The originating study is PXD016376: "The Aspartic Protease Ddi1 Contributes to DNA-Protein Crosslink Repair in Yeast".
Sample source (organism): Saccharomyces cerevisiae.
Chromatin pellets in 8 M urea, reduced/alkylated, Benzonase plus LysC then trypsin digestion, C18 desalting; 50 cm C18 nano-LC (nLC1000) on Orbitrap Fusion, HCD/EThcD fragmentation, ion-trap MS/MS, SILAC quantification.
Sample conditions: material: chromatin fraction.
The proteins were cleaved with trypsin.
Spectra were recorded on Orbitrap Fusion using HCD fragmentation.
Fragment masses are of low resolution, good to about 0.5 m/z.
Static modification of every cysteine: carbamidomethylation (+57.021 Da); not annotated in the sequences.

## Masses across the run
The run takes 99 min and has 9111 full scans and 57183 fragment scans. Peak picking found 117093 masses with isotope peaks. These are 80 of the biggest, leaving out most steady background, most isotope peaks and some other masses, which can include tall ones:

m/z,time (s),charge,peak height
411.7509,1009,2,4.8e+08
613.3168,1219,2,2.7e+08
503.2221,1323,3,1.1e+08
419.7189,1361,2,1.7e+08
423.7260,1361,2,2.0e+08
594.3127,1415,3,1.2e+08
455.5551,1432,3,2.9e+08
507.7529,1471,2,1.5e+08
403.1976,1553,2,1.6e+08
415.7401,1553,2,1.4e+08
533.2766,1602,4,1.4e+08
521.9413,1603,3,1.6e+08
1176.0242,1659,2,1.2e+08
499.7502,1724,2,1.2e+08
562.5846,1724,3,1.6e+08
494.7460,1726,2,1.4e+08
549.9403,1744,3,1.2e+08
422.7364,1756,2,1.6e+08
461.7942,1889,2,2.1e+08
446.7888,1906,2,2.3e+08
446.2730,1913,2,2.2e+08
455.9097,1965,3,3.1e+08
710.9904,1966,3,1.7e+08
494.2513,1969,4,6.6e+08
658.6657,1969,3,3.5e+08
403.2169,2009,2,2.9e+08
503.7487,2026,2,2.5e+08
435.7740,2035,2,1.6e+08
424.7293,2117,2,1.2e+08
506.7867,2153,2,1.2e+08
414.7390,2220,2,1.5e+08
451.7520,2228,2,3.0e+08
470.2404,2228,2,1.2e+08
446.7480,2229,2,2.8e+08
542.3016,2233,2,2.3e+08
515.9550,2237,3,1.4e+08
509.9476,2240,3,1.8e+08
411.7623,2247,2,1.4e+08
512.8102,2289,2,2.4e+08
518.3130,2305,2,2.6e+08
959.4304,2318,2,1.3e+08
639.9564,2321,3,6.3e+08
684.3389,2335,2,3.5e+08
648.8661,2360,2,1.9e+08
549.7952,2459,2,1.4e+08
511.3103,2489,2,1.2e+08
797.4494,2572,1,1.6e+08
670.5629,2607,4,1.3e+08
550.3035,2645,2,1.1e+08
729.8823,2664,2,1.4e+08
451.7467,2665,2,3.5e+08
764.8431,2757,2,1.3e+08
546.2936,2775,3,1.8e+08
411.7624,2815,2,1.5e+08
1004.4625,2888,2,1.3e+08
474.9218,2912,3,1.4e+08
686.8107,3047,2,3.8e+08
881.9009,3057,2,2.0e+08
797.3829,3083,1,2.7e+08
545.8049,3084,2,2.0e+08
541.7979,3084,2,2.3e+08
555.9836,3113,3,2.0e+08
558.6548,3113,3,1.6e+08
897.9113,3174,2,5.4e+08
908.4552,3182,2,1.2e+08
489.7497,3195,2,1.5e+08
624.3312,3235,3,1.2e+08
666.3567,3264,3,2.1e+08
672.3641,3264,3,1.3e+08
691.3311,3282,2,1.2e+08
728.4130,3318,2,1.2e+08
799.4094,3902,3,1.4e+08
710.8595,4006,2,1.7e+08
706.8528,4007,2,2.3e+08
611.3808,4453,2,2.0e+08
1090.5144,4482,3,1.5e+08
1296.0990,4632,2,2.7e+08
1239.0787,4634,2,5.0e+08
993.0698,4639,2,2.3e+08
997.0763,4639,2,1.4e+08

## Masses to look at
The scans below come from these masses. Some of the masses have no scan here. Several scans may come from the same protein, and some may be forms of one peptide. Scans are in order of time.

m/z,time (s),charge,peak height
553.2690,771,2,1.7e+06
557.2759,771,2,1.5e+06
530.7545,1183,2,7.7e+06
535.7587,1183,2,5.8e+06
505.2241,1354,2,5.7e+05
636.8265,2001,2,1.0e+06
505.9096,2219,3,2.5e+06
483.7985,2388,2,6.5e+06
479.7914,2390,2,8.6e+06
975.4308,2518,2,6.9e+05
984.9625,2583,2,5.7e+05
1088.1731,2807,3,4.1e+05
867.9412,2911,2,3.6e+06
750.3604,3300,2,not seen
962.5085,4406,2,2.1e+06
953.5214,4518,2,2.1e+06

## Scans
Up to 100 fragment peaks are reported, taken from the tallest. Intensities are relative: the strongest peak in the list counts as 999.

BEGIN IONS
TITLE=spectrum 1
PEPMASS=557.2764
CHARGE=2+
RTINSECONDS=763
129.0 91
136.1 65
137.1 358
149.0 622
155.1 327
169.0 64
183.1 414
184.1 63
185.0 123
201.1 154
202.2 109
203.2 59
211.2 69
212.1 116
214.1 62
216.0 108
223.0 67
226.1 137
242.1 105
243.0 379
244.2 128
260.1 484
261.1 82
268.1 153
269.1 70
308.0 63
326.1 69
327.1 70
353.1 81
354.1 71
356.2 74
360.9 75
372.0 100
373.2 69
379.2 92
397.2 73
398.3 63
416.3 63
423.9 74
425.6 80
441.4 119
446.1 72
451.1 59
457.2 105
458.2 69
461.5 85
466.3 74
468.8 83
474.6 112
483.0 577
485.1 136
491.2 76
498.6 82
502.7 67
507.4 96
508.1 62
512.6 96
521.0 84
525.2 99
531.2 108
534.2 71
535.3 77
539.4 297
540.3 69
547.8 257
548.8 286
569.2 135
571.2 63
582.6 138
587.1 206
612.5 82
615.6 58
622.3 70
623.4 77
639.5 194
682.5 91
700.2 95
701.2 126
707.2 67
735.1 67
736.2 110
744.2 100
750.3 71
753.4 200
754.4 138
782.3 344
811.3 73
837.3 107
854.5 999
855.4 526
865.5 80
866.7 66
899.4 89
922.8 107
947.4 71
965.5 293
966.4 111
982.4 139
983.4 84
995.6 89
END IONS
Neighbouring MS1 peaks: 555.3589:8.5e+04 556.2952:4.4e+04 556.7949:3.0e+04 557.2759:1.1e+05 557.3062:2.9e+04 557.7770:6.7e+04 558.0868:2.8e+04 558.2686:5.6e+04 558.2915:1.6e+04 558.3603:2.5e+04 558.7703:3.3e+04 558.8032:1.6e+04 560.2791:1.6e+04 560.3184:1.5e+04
Assignment: MQTNNQELK[Label:13C(6)15N(2)]
How sure: 99%
Peak assignments:
- 854.5: y7
- 855.4: y7 isotope
- 260.1: b2
- 243.0: b2-NH3
- 137.1: y1-H2O
- 155.1: y1
- 965.5: y8-NH3
- 753.4: y6
- 639.5: y5
- 268.1: y2
- 982.4: y8
- 966.4: y8-NH3 isotope
- 457.2: b4-H2O
- 242.1: b2-H2O
- 525.2: y4
- 700.2: b6-NH3
- 379.2: y3-H2O
- 983.4: y8 isotope
- 397.2: y3
- 622.3: y5-NH3
- 571.2: b5-H2O

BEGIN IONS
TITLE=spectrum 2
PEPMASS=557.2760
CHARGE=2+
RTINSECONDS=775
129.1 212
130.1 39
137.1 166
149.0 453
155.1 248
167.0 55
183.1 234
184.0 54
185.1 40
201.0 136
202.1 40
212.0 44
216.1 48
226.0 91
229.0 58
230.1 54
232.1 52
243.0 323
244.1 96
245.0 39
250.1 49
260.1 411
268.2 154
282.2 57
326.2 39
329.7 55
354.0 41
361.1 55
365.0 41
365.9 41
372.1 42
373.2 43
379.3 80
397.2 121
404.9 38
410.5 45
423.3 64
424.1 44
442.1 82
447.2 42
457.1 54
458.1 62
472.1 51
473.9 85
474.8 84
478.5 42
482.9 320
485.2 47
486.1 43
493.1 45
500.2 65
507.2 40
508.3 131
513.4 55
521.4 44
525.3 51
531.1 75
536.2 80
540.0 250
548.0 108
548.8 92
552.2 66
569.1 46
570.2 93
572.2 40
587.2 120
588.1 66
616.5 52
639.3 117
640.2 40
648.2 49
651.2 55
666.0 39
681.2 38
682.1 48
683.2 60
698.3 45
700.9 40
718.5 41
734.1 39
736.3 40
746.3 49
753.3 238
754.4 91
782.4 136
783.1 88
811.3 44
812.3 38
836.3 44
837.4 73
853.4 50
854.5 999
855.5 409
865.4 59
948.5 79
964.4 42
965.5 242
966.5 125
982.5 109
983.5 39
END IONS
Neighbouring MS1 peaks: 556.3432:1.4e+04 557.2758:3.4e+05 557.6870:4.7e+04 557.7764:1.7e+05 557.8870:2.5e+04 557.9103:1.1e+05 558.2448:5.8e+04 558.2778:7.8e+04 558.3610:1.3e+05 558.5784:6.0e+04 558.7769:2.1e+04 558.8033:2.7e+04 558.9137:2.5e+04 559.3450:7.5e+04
Same precursor as scan 1 and at about the same time. Recurring here: scan 1's y1, y2, y3, y4, y5, y6, y7 and y8.
Assignment: MQTNNQELK[Label:13C(6)15N(2)]
How sure: 99%
Peak assignments:
- 854.5: y7
- 260.1: b2
- 855.5: y7 isotope
- 243.0: b2-NH3
- 482.9: y8-H2O++
- 155.1: y1
- 965.5: y8-NH3
- 753.3: y6
- 137.1: y1-H2O
- 268.2: y2
- 508.3: y4-NH3
- 966.5: y8-NH3 isotope
- 397.2: y3
- 639.3: y5
- 982.5: y8
- 754.4: y6 isotope
- 837.4: y7-NH3
- 361.1: b3
- 457.1: b4-H2O
- 232.1: a2
- 525.3: y4
- 964.4: y8-H2O
- 447.2: a4
- 507.2: y4-H2O
- 572.2: b5-NH3
- 640.2: y5 isotope
- 983.5: y8 isotope

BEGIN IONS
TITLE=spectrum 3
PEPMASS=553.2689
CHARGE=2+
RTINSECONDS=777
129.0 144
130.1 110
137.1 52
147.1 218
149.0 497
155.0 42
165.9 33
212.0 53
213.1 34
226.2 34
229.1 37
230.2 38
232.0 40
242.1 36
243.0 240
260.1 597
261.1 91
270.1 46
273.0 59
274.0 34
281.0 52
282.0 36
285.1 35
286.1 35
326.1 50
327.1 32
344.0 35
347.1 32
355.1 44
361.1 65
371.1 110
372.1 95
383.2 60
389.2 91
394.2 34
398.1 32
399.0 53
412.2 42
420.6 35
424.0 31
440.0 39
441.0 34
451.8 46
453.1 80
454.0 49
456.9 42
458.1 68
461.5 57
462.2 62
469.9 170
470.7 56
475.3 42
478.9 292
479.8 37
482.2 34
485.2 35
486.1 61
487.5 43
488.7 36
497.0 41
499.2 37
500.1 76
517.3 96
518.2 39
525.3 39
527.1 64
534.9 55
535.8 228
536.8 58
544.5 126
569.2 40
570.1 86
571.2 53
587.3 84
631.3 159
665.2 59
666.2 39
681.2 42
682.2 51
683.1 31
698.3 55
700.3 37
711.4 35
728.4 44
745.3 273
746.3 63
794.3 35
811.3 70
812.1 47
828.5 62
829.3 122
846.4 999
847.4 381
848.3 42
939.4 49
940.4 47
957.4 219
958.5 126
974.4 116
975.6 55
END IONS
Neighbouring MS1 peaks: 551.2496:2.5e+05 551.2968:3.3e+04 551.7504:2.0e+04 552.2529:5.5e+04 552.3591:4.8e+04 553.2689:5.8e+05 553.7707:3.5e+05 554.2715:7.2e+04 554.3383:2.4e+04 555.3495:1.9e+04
Against scan 2, the neutral mass is about 8.01 Da lighter. Recurring here: scan 2's b3. Shifted by that mass: that scan's y1 to 147.1, y2 to 260.1, y3 to 389.2, y4 to 517.3, y5 to 631.3.
Assignment: MQTNNQELK
How sure: 99%
Peak assignments:
- 846.4: y7
- 260.1: y2
- 847.4: y7 isotope
- 478.9: y8-H2O++
- 745.3: y6
- 243.0: b2-NH3
- 957.4: y8-NH3
- 147.1: y1
- 631.3: y5
- 129.0: y1-H2O
- 544.5: p-H2O++
- 958.5: y8-NH3 isotope
- 829.3: y7-NH3 or b7-NH3
- 974.4: y8
- 371.1: y3-H2O
- 517.3: y4
- 389.2: y3
- 361.1: b3
- 746.3: y6 isotope
- 975.6: y8 isotope
- 232.0: a2
- 518.2: y4 isotope
- 344.0: b3-NH3

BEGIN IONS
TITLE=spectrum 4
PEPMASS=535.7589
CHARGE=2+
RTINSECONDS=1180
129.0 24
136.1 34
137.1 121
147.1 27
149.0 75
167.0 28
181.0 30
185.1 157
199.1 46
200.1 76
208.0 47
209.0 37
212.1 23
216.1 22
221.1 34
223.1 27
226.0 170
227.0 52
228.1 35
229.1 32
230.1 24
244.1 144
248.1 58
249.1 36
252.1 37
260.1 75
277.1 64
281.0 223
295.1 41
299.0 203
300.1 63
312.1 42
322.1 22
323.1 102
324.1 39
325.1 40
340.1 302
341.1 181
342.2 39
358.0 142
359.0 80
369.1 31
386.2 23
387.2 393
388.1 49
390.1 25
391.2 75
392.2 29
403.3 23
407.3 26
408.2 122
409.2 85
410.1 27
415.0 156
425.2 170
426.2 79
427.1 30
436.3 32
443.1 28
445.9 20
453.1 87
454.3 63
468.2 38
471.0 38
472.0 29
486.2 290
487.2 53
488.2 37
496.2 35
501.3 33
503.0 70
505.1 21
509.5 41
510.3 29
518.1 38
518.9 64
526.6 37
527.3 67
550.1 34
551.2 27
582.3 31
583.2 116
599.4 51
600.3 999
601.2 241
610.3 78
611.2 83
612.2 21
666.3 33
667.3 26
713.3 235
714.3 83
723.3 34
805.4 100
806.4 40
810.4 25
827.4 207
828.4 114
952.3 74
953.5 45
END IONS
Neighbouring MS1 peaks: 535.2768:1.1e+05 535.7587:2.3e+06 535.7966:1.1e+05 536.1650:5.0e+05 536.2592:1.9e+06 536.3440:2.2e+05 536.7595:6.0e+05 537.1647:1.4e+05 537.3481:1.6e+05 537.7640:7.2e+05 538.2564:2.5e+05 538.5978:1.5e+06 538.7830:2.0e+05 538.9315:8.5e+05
Assignment: ENNINVSDR[Label:13C(6)15N(4)]
How sure: 99%
Peak assignments:
- 600.3: y5
- 387.2: y3
- 340.1: b3-H2O
- 486.2: y4
- 601.2: y5 isotope
- 713.3: y6
- 827.4: y7
- 226.0: b2-H2O
- 185.1: y1
- 244.1: b2
- 358.0: b3
- 583.2: y5-NH3
- 828.4: y7 isotope
- 453.1: b4-H2O
- 714.3: y6 isotope
- 300.1: y2
- 487.2: y4 isotope
- 388.1: y3 isotope
- 666.3: b6-H2O
- 369.1: y3-H2O
- 582.3: y5-H2O
- 810.4: y7-NH3
- 216.1: a2

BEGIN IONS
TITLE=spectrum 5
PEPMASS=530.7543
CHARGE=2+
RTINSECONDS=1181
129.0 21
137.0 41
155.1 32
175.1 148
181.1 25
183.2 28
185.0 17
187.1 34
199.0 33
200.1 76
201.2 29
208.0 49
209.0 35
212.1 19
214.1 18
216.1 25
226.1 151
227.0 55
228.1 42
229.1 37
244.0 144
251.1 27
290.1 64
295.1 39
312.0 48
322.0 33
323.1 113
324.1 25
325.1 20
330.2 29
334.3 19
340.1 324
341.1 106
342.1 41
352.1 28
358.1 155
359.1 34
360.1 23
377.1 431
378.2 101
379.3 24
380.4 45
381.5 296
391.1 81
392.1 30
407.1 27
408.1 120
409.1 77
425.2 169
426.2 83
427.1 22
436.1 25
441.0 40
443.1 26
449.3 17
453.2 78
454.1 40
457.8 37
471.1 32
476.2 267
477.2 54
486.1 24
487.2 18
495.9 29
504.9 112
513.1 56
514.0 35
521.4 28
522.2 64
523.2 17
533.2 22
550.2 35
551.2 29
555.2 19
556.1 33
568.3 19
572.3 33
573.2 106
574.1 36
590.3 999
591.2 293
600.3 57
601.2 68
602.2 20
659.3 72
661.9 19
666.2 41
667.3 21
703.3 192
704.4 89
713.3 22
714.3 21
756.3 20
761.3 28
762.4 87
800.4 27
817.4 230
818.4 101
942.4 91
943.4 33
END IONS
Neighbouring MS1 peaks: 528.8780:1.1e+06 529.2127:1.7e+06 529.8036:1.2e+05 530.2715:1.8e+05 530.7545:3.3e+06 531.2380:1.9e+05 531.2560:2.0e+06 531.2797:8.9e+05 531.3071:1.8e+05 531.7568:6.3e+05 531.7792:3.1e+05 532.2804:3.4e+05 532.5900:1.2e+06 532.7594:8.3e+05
Against scan 4, this peptide measures about 10.01 Da lighter. The peaks in common include scan 4's b2 and b3. Moved by the same mass: that scan's y1 to 175.1, y2 to 290.1, y3 to 377.1, y4 to 476.2, y5 to 590.3.
Assignment: ENNINVSDR
How sure: 99%
Peak assignments:
- 590.3: y5
- 377.1: y3
- 340.1: b3-H2O
- 591.2: y5 isotope
- 476.2: y4
- 817.4: y7
- 703.3: y6
- 358.1: b3
- 226.1: b2-H2O
- 175.1: y1
- 244.0: b2
- 573.2: y5-NH3
- 378.2: y3 isotope
- 818.4: y7 isotope
- 704.4: y6 isotope
- 453.2: b4-H2O
- 290.1: y2
- 477.2: y4 isotope
- 666.2: b6-H2O
- 574.1: y5-NH3 isotope
- 572.3: y5-H2O
- 471.1: b4
- 330.2: a3
- 800.4: y7-NH3
- 216.1: a2

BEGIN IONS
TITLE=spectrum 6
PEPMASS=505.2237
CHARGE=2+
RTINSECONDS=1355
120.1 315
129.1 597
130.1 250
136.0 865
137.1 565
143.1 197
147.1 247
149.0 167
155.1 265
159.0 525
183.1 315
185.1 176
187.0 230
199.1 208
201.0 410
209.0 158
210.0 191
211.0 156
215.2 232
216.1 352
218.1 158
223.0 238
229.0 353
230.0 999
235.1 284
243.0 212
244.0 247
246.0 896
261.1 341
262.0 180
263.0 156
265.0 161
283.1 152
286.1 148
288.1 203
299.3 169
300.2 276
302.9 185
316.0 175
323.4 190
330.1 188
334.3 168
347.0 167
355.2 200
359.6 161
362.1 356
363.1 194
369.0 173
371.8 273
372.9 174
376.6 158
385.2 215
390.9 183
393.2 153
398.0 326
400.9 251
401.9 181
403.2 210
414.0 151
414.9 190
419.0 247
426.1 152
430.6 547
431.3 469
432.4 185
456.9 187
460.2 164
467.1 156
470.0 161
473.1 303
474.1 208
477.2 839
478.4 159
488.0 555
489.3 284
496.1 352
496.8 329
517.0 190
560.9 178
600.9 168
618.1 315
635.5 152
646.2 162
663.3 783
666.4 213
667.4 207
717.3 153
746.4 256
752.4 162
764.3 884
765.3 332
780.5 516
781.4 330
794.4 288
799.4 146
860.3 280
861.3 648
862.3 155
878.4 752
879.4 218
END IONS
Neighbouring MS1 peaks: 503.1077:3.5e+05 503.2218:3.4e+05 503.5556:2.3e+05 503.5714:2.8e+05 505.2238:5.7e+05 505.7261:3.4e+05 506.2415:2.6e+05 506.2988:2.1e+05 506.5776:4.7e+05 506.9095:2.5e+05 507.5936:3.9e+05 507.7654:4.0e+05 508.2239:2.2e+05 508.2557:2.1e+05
Assignment: MNTWDTNK
How sure: 99%
Peak assignments:
- 246.0: b2
- 764.3: y6
- 477.2: y4
- 663.3: y5
- 878.4: y7
- 129.1: y1-H2O
- 159.0: immonium W
- 362.1: y3
- 229.0: b2-NH3
- 496.1: p-H2O++
- 261.1: y2
- 765.3: y6 isotope
- 860.3: y7-H2O
- 147.1: y1
- 879.4: y7 isotope
- 330.1: b3-NH3
- 347.0: b3
- 460.2: y4-NH3
- 646.2: y5-NH3
- 218.1: a2

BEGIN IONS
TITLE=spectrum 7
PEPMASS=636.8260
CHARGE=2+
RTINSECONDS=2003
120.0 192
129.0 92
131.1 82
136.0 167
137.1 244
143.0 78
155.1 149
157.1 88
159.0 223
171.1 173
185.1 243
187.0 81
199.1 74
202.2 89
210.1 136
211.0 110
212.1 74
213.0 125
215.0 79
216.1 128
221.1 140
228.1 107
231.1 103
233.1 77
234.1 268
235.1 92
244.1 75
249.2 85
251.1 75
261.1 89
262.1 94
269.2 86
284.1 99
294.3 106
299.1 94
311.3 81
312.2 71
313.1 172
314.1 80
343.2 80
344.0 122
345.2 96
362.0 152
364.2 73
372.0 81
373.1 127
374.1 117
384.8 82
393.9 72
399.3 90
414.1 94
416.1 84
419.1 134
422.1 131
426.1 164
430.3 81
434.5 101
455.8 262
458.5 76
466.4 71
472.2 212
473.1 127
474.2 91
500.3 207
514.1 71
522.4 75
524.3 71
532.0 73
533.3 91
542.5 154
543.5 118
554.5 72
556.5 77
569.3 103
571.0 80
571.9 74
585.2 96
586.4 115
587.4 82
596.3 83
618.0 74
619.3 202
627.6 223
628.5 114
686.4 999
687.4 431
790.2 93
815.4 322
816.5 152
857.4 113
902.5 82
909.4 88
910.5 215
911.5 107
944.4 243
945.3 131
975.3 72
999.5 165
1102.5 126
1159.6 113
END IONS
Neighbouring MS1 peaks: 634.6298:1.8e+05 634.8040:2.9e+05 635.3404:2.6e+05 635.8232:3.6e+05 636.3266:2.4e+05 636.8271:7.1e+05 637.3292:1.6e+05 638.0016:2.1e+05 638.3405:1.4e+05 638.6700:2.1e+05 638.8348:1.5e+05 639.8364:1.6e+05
Assignment: LGGTEEPYIQR[Label:13C(6)15N(4)]
How sure: 99%
Peak assignments:
- 686.4: y5
- 687.4: y5 isotope
- 815.4: y6
- 944.4: y7
- 185.1: y1
- 171.1: b2
- 313.1: y2
- 136.0: immonium Y
- 426.1: y3
- 816.5: y6 isotope
- 210.1: b3-H2O
- 945.3: y7 isotope
- 1102.5: y9
- 1159.6: y10
- 228.1: b3
- 569.3: b6-H2O
- 143.0: a2

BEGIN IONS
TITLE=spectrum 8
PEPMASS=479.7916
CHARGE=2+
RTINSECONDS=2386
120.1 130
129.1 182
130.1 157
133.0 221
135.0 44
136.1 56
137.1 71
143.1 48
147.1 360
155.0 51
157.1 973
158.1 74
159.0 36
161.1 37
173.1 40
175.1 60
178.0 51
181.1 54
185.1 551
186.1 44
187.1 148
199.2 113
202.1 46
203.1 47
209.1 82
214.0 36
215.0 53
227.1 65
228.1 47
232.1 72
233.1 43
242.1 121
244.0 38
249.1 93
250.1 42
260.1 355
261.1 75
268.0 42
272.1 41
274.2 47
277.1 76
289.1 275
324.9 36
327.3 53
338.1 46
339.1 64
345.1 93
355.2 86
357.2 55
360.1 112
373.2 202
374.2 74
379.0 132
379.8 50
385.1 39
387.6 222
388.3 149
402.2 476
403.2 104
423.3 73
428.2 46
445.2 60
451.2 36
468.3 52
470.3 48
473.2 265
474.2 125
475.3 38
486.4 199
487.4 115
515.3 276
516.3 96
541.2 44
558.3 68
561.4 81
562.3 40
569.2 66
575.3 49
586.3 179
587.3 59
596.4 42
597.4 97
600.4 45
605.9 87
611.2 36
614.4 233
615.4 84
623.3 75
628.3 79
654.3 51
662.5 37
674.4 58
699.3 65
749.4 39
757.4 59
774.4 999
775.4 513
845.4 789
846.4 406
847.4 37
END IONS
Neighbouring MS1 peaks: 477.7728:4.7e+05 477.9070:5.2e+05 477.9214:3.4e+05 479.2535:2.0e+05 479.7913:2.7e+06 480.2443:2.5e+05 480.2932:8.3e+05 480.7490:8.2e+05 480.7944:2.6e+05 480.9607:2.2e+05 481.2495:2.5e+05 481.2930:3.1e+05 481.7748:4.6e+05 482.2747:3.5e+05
Assignment: LACQLILK
How sure: 99%
Peak assignments:
- 774.4: y6
- 157.1: a2
- 845.4: y7
- 185.1: b2
- 775.4: y6 isotope
- 846.4: y7 isotope
- 147.1: y1
- 260.1: y2
- 473.2: b4
- 614.4: y5
- 387.6: y6++
- 373.2: y3
- 486.4: y4
- 129.1: y1-H2O
- 586.3: b5
- 242.1: y2-H2O
- 597.4: y5-NH3
- 345.1: b3
- 355.2: y3-H2O
- 615.4: y5 isotope
- 569.2: b5-NH3
- 699.3: b6
- 757.4: y6-NH3
- 587.3: b5 isotope

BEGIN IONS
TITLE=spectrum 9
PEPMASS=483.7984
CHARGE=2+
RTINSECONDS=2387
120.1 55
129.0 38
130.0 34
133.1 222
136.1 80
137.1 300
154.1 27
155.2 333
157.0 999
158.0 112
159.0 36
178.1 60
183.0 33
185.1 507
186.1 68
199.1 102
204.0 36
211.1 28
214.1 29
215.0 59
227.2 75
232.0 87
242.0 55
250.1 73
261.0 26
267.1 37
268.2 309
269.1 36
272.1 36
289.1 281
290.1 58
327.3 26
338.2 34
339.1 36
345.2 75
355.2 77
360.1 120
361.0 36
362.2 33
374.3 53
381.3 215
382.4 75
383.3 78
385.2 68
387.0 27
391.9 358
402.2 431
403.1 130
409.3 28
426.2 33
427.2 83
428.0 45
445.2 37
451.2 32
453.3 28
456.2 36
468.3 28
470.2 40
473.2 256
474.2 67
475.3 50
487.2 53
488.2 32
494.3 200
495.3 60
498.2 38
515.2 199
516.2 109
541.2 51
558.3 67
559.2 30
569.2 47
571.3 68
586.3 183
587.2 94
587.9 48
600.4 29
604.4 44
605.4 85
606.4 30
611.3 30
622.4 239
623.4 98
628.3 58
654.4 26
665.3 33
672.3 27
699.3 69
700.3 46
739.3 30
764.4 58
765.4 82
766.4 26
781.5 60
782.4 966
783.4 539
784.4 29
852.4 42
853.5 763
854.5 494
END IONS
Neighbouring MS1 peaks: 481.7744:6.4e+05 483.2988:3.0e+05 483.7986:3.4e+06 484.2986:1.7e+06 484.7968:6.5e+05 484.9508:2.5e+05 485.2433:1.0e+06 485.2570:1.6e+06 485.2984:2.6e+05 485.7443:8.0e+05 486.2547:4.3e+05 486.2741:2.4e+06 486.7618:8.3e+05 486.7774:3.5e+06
Compared with scan 8, the neutral mass is about 8.01 Da heavier. Recurring here: that scan's b2, b3, b4, b5 and b6. Shifted by that mass: scan 8's y1 to 155.2, y2 to 268.2, y3 to 381.3, y4 to 494.3, y5 to 622.4.
Assignment: LACQLILK[Label:13C(6)15N(2)]
How sure: 99%
Peak assignments:
- 157.0: a2
- 782.4: y6
- 853.5: y7
- 783.4: y6 isotope
- 185.1: b2
- 854.5: y7 isotope
- 391.9: y6++
- 155.2: y1
- 268.2: y2
- 137.1: y1-H2O
- 473.2: b4
- 622.4: y5
- 381.3: y3
- 494.3: y4
- 586.3: b5
- 623.4: y5 isotope
- 587.2: b5 isotope
- 605.4: y5-NH3
- 427.2: y7++
- 765.4: y6-NH3
- 345.2: b3
- 382.4: y3 isotope
- 699.3: b6
- 474.2: b4 isotope
- 495.3: y4 isotope
- 569.2: b5-NH3
- 456.2: b4-NH3
- 606.4: y5-NH3 isotope
- 766.4: y6-NH3 isotope

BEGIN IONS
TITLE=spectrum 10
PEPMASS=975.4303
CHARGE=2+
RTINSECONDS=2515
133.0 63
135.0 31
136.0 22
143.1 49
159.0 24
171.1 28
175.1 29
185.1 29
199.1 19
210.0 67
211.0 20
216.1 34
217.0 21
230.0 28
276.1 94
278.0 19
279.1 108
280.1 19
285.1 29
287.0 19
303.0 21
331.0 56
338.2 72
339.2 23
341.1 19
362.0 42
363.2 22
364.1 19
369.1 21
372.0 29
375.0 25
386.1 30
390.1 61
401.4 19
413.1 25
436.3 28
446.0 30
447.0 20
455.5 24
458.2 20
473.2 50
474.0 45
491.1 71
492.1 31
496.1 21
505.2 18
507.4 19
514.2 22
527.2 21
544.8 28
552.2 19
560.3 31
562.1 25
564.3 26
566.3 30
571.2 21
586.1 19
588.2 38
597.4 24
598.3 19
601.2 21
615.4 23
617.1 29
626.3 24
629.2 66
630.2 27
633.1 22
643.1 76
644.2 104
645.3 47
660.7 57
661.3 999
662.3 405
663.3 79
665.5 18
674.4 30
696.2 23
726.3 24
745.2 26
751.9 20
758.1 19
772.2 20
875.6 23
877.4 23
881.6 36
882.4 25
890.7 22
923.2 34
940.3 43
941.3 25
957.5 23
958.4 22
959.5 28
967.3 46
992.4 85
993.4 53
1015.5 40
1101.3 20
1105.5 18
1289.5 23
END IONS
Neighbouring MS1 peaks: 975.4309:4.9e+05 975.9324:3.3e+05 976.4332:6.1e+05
Assignment: AVCDNTPSIDTDPPEYR
How sure: 99%
Peak assignments:
- 661.3: y5 or b6
- 644.2: b6-NH3 or y5-NH3
- 992.4: y8
- 338.2: y2
- 331.0: b3
- 993.4: y8 isotope
- 143.1: a2
- 560.3: b5
- 446.0: b4
- 175.1: y1
- 171.1: b2
- 564.3: y4
- 877.4: y7

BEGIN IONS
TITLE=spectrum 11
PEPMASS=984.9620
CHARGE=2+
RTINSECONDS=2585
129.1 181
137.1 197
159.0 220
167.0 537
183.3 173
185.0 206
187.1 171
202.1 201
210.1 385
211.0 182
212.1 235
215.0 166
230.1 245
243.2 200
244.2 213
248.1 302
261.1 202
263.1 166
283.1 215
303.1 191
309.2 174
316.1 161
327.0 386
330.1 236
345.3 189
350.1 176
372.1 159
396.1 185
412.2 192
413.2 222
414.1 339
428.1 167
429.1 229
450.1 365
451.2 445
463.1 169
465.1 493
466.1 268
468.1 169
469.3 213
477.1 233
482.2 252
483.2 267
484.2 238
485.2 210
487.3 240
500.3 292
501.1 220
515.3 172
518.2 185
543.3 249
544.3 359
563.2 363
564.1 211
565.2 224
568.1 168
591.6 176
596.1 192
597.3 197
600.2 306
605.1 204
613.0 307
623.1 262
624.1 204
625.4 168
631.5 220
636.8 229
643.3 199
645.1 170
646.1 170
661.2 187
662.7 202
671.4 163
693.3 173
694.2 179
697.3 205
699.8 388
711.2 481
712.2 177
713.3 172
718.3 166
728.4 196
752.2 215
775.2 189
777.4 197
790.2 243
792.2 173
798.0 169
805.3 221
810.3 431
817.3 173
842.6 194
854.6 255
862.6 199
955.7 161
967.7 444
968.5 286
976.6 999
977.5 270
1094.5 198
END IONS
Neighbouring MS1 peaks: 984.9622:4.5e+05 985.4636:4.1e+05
Assignment: QTNSSLGGMDDSNVLTTTK
How sure: 85%
Peak assignments:
- 327.0: b3-NH3
- 450.1: y4
- 563.2: y5
- 414.1: b4-NH3
- 613.0: y11++ or b6-H2O
- 248.1: y2
- 500.3: b5-H2O
- 230.1: b2
- 212.1: b2-H2O
- 413.2: b4-H2O
- 202.1: a2
- 518.2: b5
- 129.1: y1-H2O
- 316.1: a3

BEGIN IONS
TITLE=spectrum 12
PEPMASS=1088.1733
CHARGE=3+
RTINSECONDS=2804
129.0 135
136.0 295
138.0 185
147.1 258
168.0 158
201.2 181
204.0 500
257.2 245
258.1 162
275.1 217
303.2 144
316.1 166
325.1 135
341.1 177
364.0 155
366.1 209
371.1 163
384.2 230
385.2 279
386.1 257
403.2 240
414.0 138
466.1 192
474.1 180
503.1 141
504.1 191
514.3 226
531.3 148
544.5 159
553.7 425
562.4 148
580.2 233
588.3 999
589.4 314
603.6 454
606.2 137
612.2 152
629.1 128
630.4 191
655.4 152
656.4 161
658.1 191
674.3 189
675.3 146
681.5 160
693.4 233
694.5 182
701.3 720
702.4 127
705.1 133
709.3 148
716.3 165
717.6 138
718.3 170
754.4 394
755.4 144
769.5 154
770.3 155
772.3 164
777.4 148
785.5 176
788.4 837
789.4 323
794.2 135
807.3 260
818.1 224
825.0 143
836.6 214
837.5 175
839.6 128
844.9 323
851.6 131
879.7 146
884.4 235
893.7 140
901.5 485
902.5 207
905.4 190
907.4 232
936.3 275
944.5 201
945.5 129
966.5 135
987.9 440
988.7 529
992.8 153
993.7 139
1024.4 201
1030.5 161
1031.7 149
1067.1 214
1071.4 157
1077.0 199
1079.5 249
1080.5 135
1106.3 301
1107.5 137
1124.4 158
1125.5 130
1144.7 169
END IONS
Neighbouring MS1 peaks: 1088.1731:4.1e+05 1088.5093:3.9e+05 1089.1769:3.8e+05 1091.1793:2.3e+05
Assignment: VNNDHINESTVSSQYLSDDNELSLGQQQK
How sure: 99%
Peak assignments:
- 588.3: y5
- 788.4: y7
- 701.3: y6
- 901.5: y8
- 754.4: b14-H2O++
- 844.9: b15++
- 789.4: y7 isotope
- 589.4: y5 isotope
- 136.0: immonium Y
- 385.2: y3-H2O
- 807.3: b7
- 147.1: y1
- 403.2: y3
- 884.4: y8-NH3
- 693.4: b6
- 580.2: b5
- 275.1: y2
- 902.5: y8 isotope
- 1144.7: y10
- 1030.5: y9
- 1124.4: b10
- 612.2: b11++
- 531.3: y4
- 129.0: y1-H2O
- 1125.5: b10 isotope
- 702.4: y6 isotope

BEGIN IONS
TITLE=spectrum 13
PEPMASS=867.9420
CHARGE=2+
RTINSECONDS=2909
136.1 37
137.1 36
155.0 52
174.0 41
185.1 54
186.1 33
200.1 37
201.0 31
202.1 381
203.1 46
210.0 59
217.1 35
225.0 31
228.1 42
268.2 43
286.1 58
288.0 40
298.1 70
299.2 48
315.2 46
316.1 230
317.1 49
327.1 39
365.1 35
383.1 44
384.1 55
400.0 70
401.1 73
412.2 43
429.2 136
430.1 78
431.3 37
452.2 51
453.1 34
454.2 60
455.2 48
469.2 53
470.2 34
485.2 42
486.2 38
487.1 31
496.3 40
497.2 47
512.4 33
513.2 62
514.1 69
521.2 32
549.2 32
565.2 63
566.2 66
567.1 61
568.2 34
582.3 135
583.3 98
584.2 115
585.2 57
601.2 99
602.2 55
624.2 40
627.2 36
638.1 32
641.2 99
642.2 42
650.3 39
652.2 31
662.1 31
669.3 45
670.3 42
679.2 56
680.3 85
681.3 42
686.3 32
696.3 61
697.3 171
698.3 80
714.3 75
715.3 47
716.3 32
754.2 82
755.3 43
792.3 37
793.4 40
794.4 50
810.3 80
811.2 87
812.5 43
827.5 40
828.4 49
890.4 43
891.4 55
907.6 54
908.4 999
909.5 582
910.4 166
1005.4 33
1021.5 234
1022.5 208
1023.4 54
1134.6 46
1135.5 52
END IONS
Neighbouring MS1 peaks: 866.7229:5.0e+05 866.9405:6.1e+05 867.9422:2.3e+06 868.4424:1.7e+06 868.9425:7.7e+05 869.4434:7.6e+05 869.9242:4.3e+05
Assignment: NSNLGDIIPNDQGEIK[Label:13C(6)15N(2)]
How sure: 99%
Peak assignments:
- 908.4: y8
- 909.5: y8 isotope
- 202.1: b2
- 1021.5: y9
- 316.1: b3
- 697.3: y6 or b7-NH3
- 429.2: b4
- 582.3: y5
- 584.2: b6-NH3
- 601.2: b6
- 811.2: y7 or y15++
- 680.3: y6-NH3
- 810.3: b8-NH3
- 714.3: b7
- 298.1: b3-H2O
- 696.3: b7-H2O
- 454.2: y4
- 585.2: b6-NH3 isotope
- 185.1: b2-NH3
- 469.2: b5-NH3
- 155.0: y1
- 1135.5: b11-H2O
- 794.4: y7-NH3
- 1134.6: y10
- 268.2: y2
- 412.2: b4-NH3
- 890.4: y8-H2O
- 681.3: y6-NH3 isotope
- 174.0: a2
- 288.0: a3
- 793.4: y7-H2O
- 827.5: b8
- 486.2: b5
- 686.3: a7

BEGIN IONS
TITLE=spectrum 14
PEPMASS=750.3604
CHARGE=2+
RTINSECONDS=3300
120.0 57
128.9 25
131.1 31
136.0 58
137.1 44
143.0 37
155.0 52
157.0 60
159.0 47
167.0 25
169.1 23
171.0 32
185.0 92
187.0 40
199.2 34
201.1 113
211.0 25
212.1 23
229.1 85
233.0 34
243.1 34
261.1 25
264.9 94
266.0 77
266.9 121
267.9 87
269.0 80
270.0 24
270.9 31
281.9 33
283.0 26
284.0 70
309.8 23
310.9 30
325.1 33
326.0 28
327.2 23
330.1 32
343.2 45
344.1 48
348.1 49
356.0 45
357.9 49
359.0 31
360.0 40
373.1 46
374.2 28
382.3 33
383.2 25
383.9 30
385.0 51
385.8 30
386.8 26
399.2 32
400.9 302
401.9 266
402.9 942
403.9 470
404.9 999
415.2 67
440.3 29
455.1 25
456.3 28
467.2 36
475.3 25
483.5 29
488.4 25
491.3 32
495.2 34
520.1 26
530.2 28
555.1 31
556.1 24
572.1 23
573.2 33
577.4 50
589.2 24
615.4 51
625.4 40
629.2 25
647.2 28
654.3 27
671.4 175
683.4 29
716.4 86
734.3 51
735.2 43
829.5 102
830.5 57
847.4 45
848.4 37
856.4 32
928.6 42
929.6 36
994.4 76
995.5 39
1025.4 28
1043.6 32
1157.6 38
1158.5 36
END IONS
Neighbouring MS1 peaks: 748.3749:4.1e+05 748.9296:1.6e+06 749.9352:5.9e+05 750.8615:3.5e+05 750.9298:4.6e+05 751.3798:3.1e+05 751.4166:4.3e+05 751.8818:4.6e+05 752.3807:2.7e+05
Assignment: SAPSYFISFTDEK[Label:13C(6)15N(2)]
How sure: 99%
Peak assignments:
- 671.4: y11++
- 266.9: y2-NH3
- 829.5: y7-H2O
- 716.4: y6-H2O
- 994.4: y8
- 284.0: y2
- 136.0: immonium Y
- 120.0: immonium F
- 155.0: y1
- 734.3: y6
- 159.0: b2
- 343.2: b4
- 847.4: y7
- 995.5: y8 isotope
- 1157.6: y9
- 325.1: b4-H2O
- 399.2: y3
- 131.1: a2
- 647.2: y5
- 629.2: y5-H2O

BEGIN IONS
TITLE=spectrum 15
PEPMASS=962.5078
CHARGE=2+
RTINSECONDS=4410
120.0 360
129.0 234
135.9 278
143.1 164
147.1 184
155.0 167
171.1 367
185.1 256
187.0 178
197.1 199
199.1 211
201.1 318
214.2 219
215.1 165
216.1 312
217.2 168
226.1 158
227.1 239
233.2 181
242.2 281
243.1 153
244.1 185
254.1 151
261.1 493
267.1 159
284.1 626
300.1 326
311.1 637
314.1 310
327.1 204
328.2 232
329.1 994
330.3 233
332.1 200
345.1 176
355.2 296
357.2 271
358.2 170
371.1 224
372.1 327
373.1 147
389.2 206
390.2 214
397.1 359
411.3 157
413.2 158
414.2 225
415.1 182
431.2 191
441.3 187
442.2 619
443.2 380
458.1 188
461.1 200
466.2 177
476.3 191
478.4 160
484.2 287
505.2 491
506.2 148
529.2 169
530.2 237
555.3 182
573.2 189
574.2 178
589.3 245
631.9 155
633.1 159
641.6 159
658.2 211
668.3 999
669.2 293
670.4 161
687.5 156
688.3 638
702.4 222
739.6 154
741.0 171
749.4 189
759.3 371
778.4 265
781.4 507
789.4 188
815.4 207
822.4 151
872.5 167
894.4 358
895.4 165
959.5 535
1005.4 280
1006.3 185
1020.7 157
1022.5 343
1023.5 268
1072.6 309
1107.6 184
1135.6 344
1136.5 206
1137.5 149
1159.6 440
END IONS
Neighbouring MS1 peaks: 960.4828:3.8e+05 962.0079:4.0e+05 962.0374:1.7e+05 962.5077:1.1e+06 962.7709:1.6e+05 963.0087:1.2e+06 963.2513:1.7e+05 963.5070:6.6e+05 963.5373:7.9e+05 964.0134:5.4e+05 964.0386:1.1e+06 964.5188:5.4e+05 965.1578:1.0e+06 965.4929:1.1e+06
Assignment: LSQLFAEIQLIYDENK
How sure: 99%
Peak assignments:
- 668.3: y5
- 329.1: b3
- 311.1: b3-H2O
- 442.2: b4
- 781.4: y6
- 261.1: y2
- 505.2: y4
- 120.0: immonium F
- 894.4: y7
- 1135.6: y9
- 1022.5: y8
- 201.1: b2
- 669.2: y5 isotope
- 1005.4: y8-NH3
- 135.9: immonium Y
- 1023.5: y8 isotope
- 589.3: b5
- 414.2: a4
- 390.2: y3
- 1136.5: y9 isotope
- 789.4: b7
- 244.1: y2-NH3
- 1006.3: y8-NH3 isotope
- 147.1: y1
- 895.4: y7 isotope
- 506.2: y4 isotope

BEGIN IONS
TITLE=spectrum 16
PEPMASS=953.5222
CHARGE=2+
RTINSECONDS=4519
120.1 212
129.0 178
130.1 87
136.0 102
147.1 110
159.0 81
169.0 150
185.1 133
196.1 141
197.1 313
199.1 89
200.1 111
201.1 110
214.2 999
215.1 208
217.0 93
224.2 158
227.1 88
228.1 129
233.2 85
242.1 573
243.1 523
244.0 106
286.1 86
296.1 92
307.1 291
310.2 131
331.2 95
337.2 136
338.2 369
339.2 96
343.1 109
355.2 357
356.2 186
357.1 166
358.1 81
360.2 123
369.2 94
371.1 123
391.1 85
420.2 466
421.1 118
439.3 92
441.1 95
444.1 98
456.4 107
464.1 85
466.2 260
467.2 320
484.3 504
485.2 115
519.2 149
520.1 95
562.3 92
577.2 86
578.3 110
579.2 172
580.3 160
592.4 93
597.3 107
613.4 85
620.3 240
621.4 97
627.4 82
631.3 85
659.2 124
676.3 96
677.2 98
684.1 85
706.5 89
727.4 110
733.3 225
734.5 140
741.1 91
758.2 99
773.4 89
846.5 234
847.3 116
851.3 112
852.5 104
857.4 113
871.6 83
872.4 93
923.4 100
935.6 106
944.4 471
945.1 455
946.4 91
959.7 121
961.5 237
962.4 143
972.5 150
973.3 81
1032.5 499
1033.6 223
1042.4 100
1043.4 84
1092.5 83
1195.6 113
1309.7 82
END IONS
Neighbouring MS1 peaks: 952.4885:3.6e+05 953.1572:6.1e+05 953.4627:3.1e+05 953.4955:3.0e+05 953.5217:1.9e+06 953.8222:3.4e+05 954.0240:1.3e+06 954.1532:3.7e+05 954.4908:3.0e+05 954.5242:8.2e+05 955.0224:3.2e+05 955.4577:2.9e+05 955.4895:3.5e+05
Assignment: QILEINYADILTVLCK
How sure: 99%
Peak assignments:
- 214.2: a2
- 242.1: b2
- 484.3: b4
- 1032.5: y9
- 944.4: p-H2O++
- 420.2: y3
- 338.2: b3-NH3
- 355.2: b3
- 467.2: b4-NH3
- 307.1: y2
- 466.2: b4-H2O
- 620.3: y5
- 961.5: y8
- 846.5: y7
- 733.3: y6
- 1033.6: y9 isotope
- 129.0: y1-H2O
- 224.2: b2-H2O
- 519.2: y4
- 962.4: y8 isotope
- 734.5: y6 isotope
- 337.2: b3-H2O
- 421.1: y3 isotope
- 847.3: y7 isotope
- 485.2: b4 isotope
- 857.4: b7-NH3
- 1195.6: y10
- 147.1: y1
- 597.3: b5
- 136.0: immonium Y
- 621.4: y5 isotope
- 1309.7: y11

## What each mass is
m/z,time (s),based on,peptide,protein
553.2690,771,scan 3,MQTNNQELK,TY2B-F (or a close relative)
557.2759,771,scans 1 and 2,MQTNNQELK[Label:13C(6)15N(2)],TY2B-F (or a close relative)
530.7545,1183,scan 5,ENNINVSDR,TY2B-F (or a close relative)
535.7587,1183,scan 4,ENNINVSDR[Label:13C(6)15N(4)],TY2B-F (or a close relative)
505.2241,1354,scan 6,MNTWDTNK,TY2B-F (or a close relative)
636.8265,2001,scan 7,LGGTEEPYIQR[Label:13C(6)15N(4)],TY2B-F (or a close relative)
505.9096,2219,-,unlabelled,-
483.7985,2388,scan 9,LACQLILK[Label:13C(6)15N(2)],TY2B-F (or a close relative)
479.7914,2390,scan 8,LACQLILK,TY2B-F (or a close relative)
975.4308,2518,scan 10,AVCDNTPSIDTDPPEYR,TY2B-F (or a close relative)
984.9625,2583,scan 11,QTNSSLGGMDDSNVLTTTK,TY2B-F (or a close relative)
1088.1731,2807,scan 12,VNNDHINESTVSSQYLSDDNELSLGQQQK,TY2B-F (or a close relative)
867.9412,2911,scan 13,NSNLGDIIPNDQGEIK[Label:13C(6)15N(2)],TY2B-F (or a close relative)
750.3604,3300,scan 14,SAPSYFISFTDEK[Label:13C(6)15N(2)],TY2B-F (or a close relative)
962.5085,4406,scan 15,LSQLFAEIQLIYDENK,TY2B-F (or a close relative)
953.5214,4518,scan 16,QILEINYADILTVLCK,TY2B-F (or a close relative)

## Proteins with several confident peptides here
- Scans 1, 2, 3, 4, 5, 6, 7, 8, 9, 10, 11, 12, 13, 14, 15 and 16: 12 peptides of Transposon Ty2-F Gag-Pol polyprotein (TY2B-F, P0CX63). These scans cover residues 190-205, 235-250, 255-263, 295-311, 332-347, 408-436, 678-690, 1056-1066, 1103-1119, 1173-1191 and 1279-1286 of its 1770 residues. Each could also come from a close relative.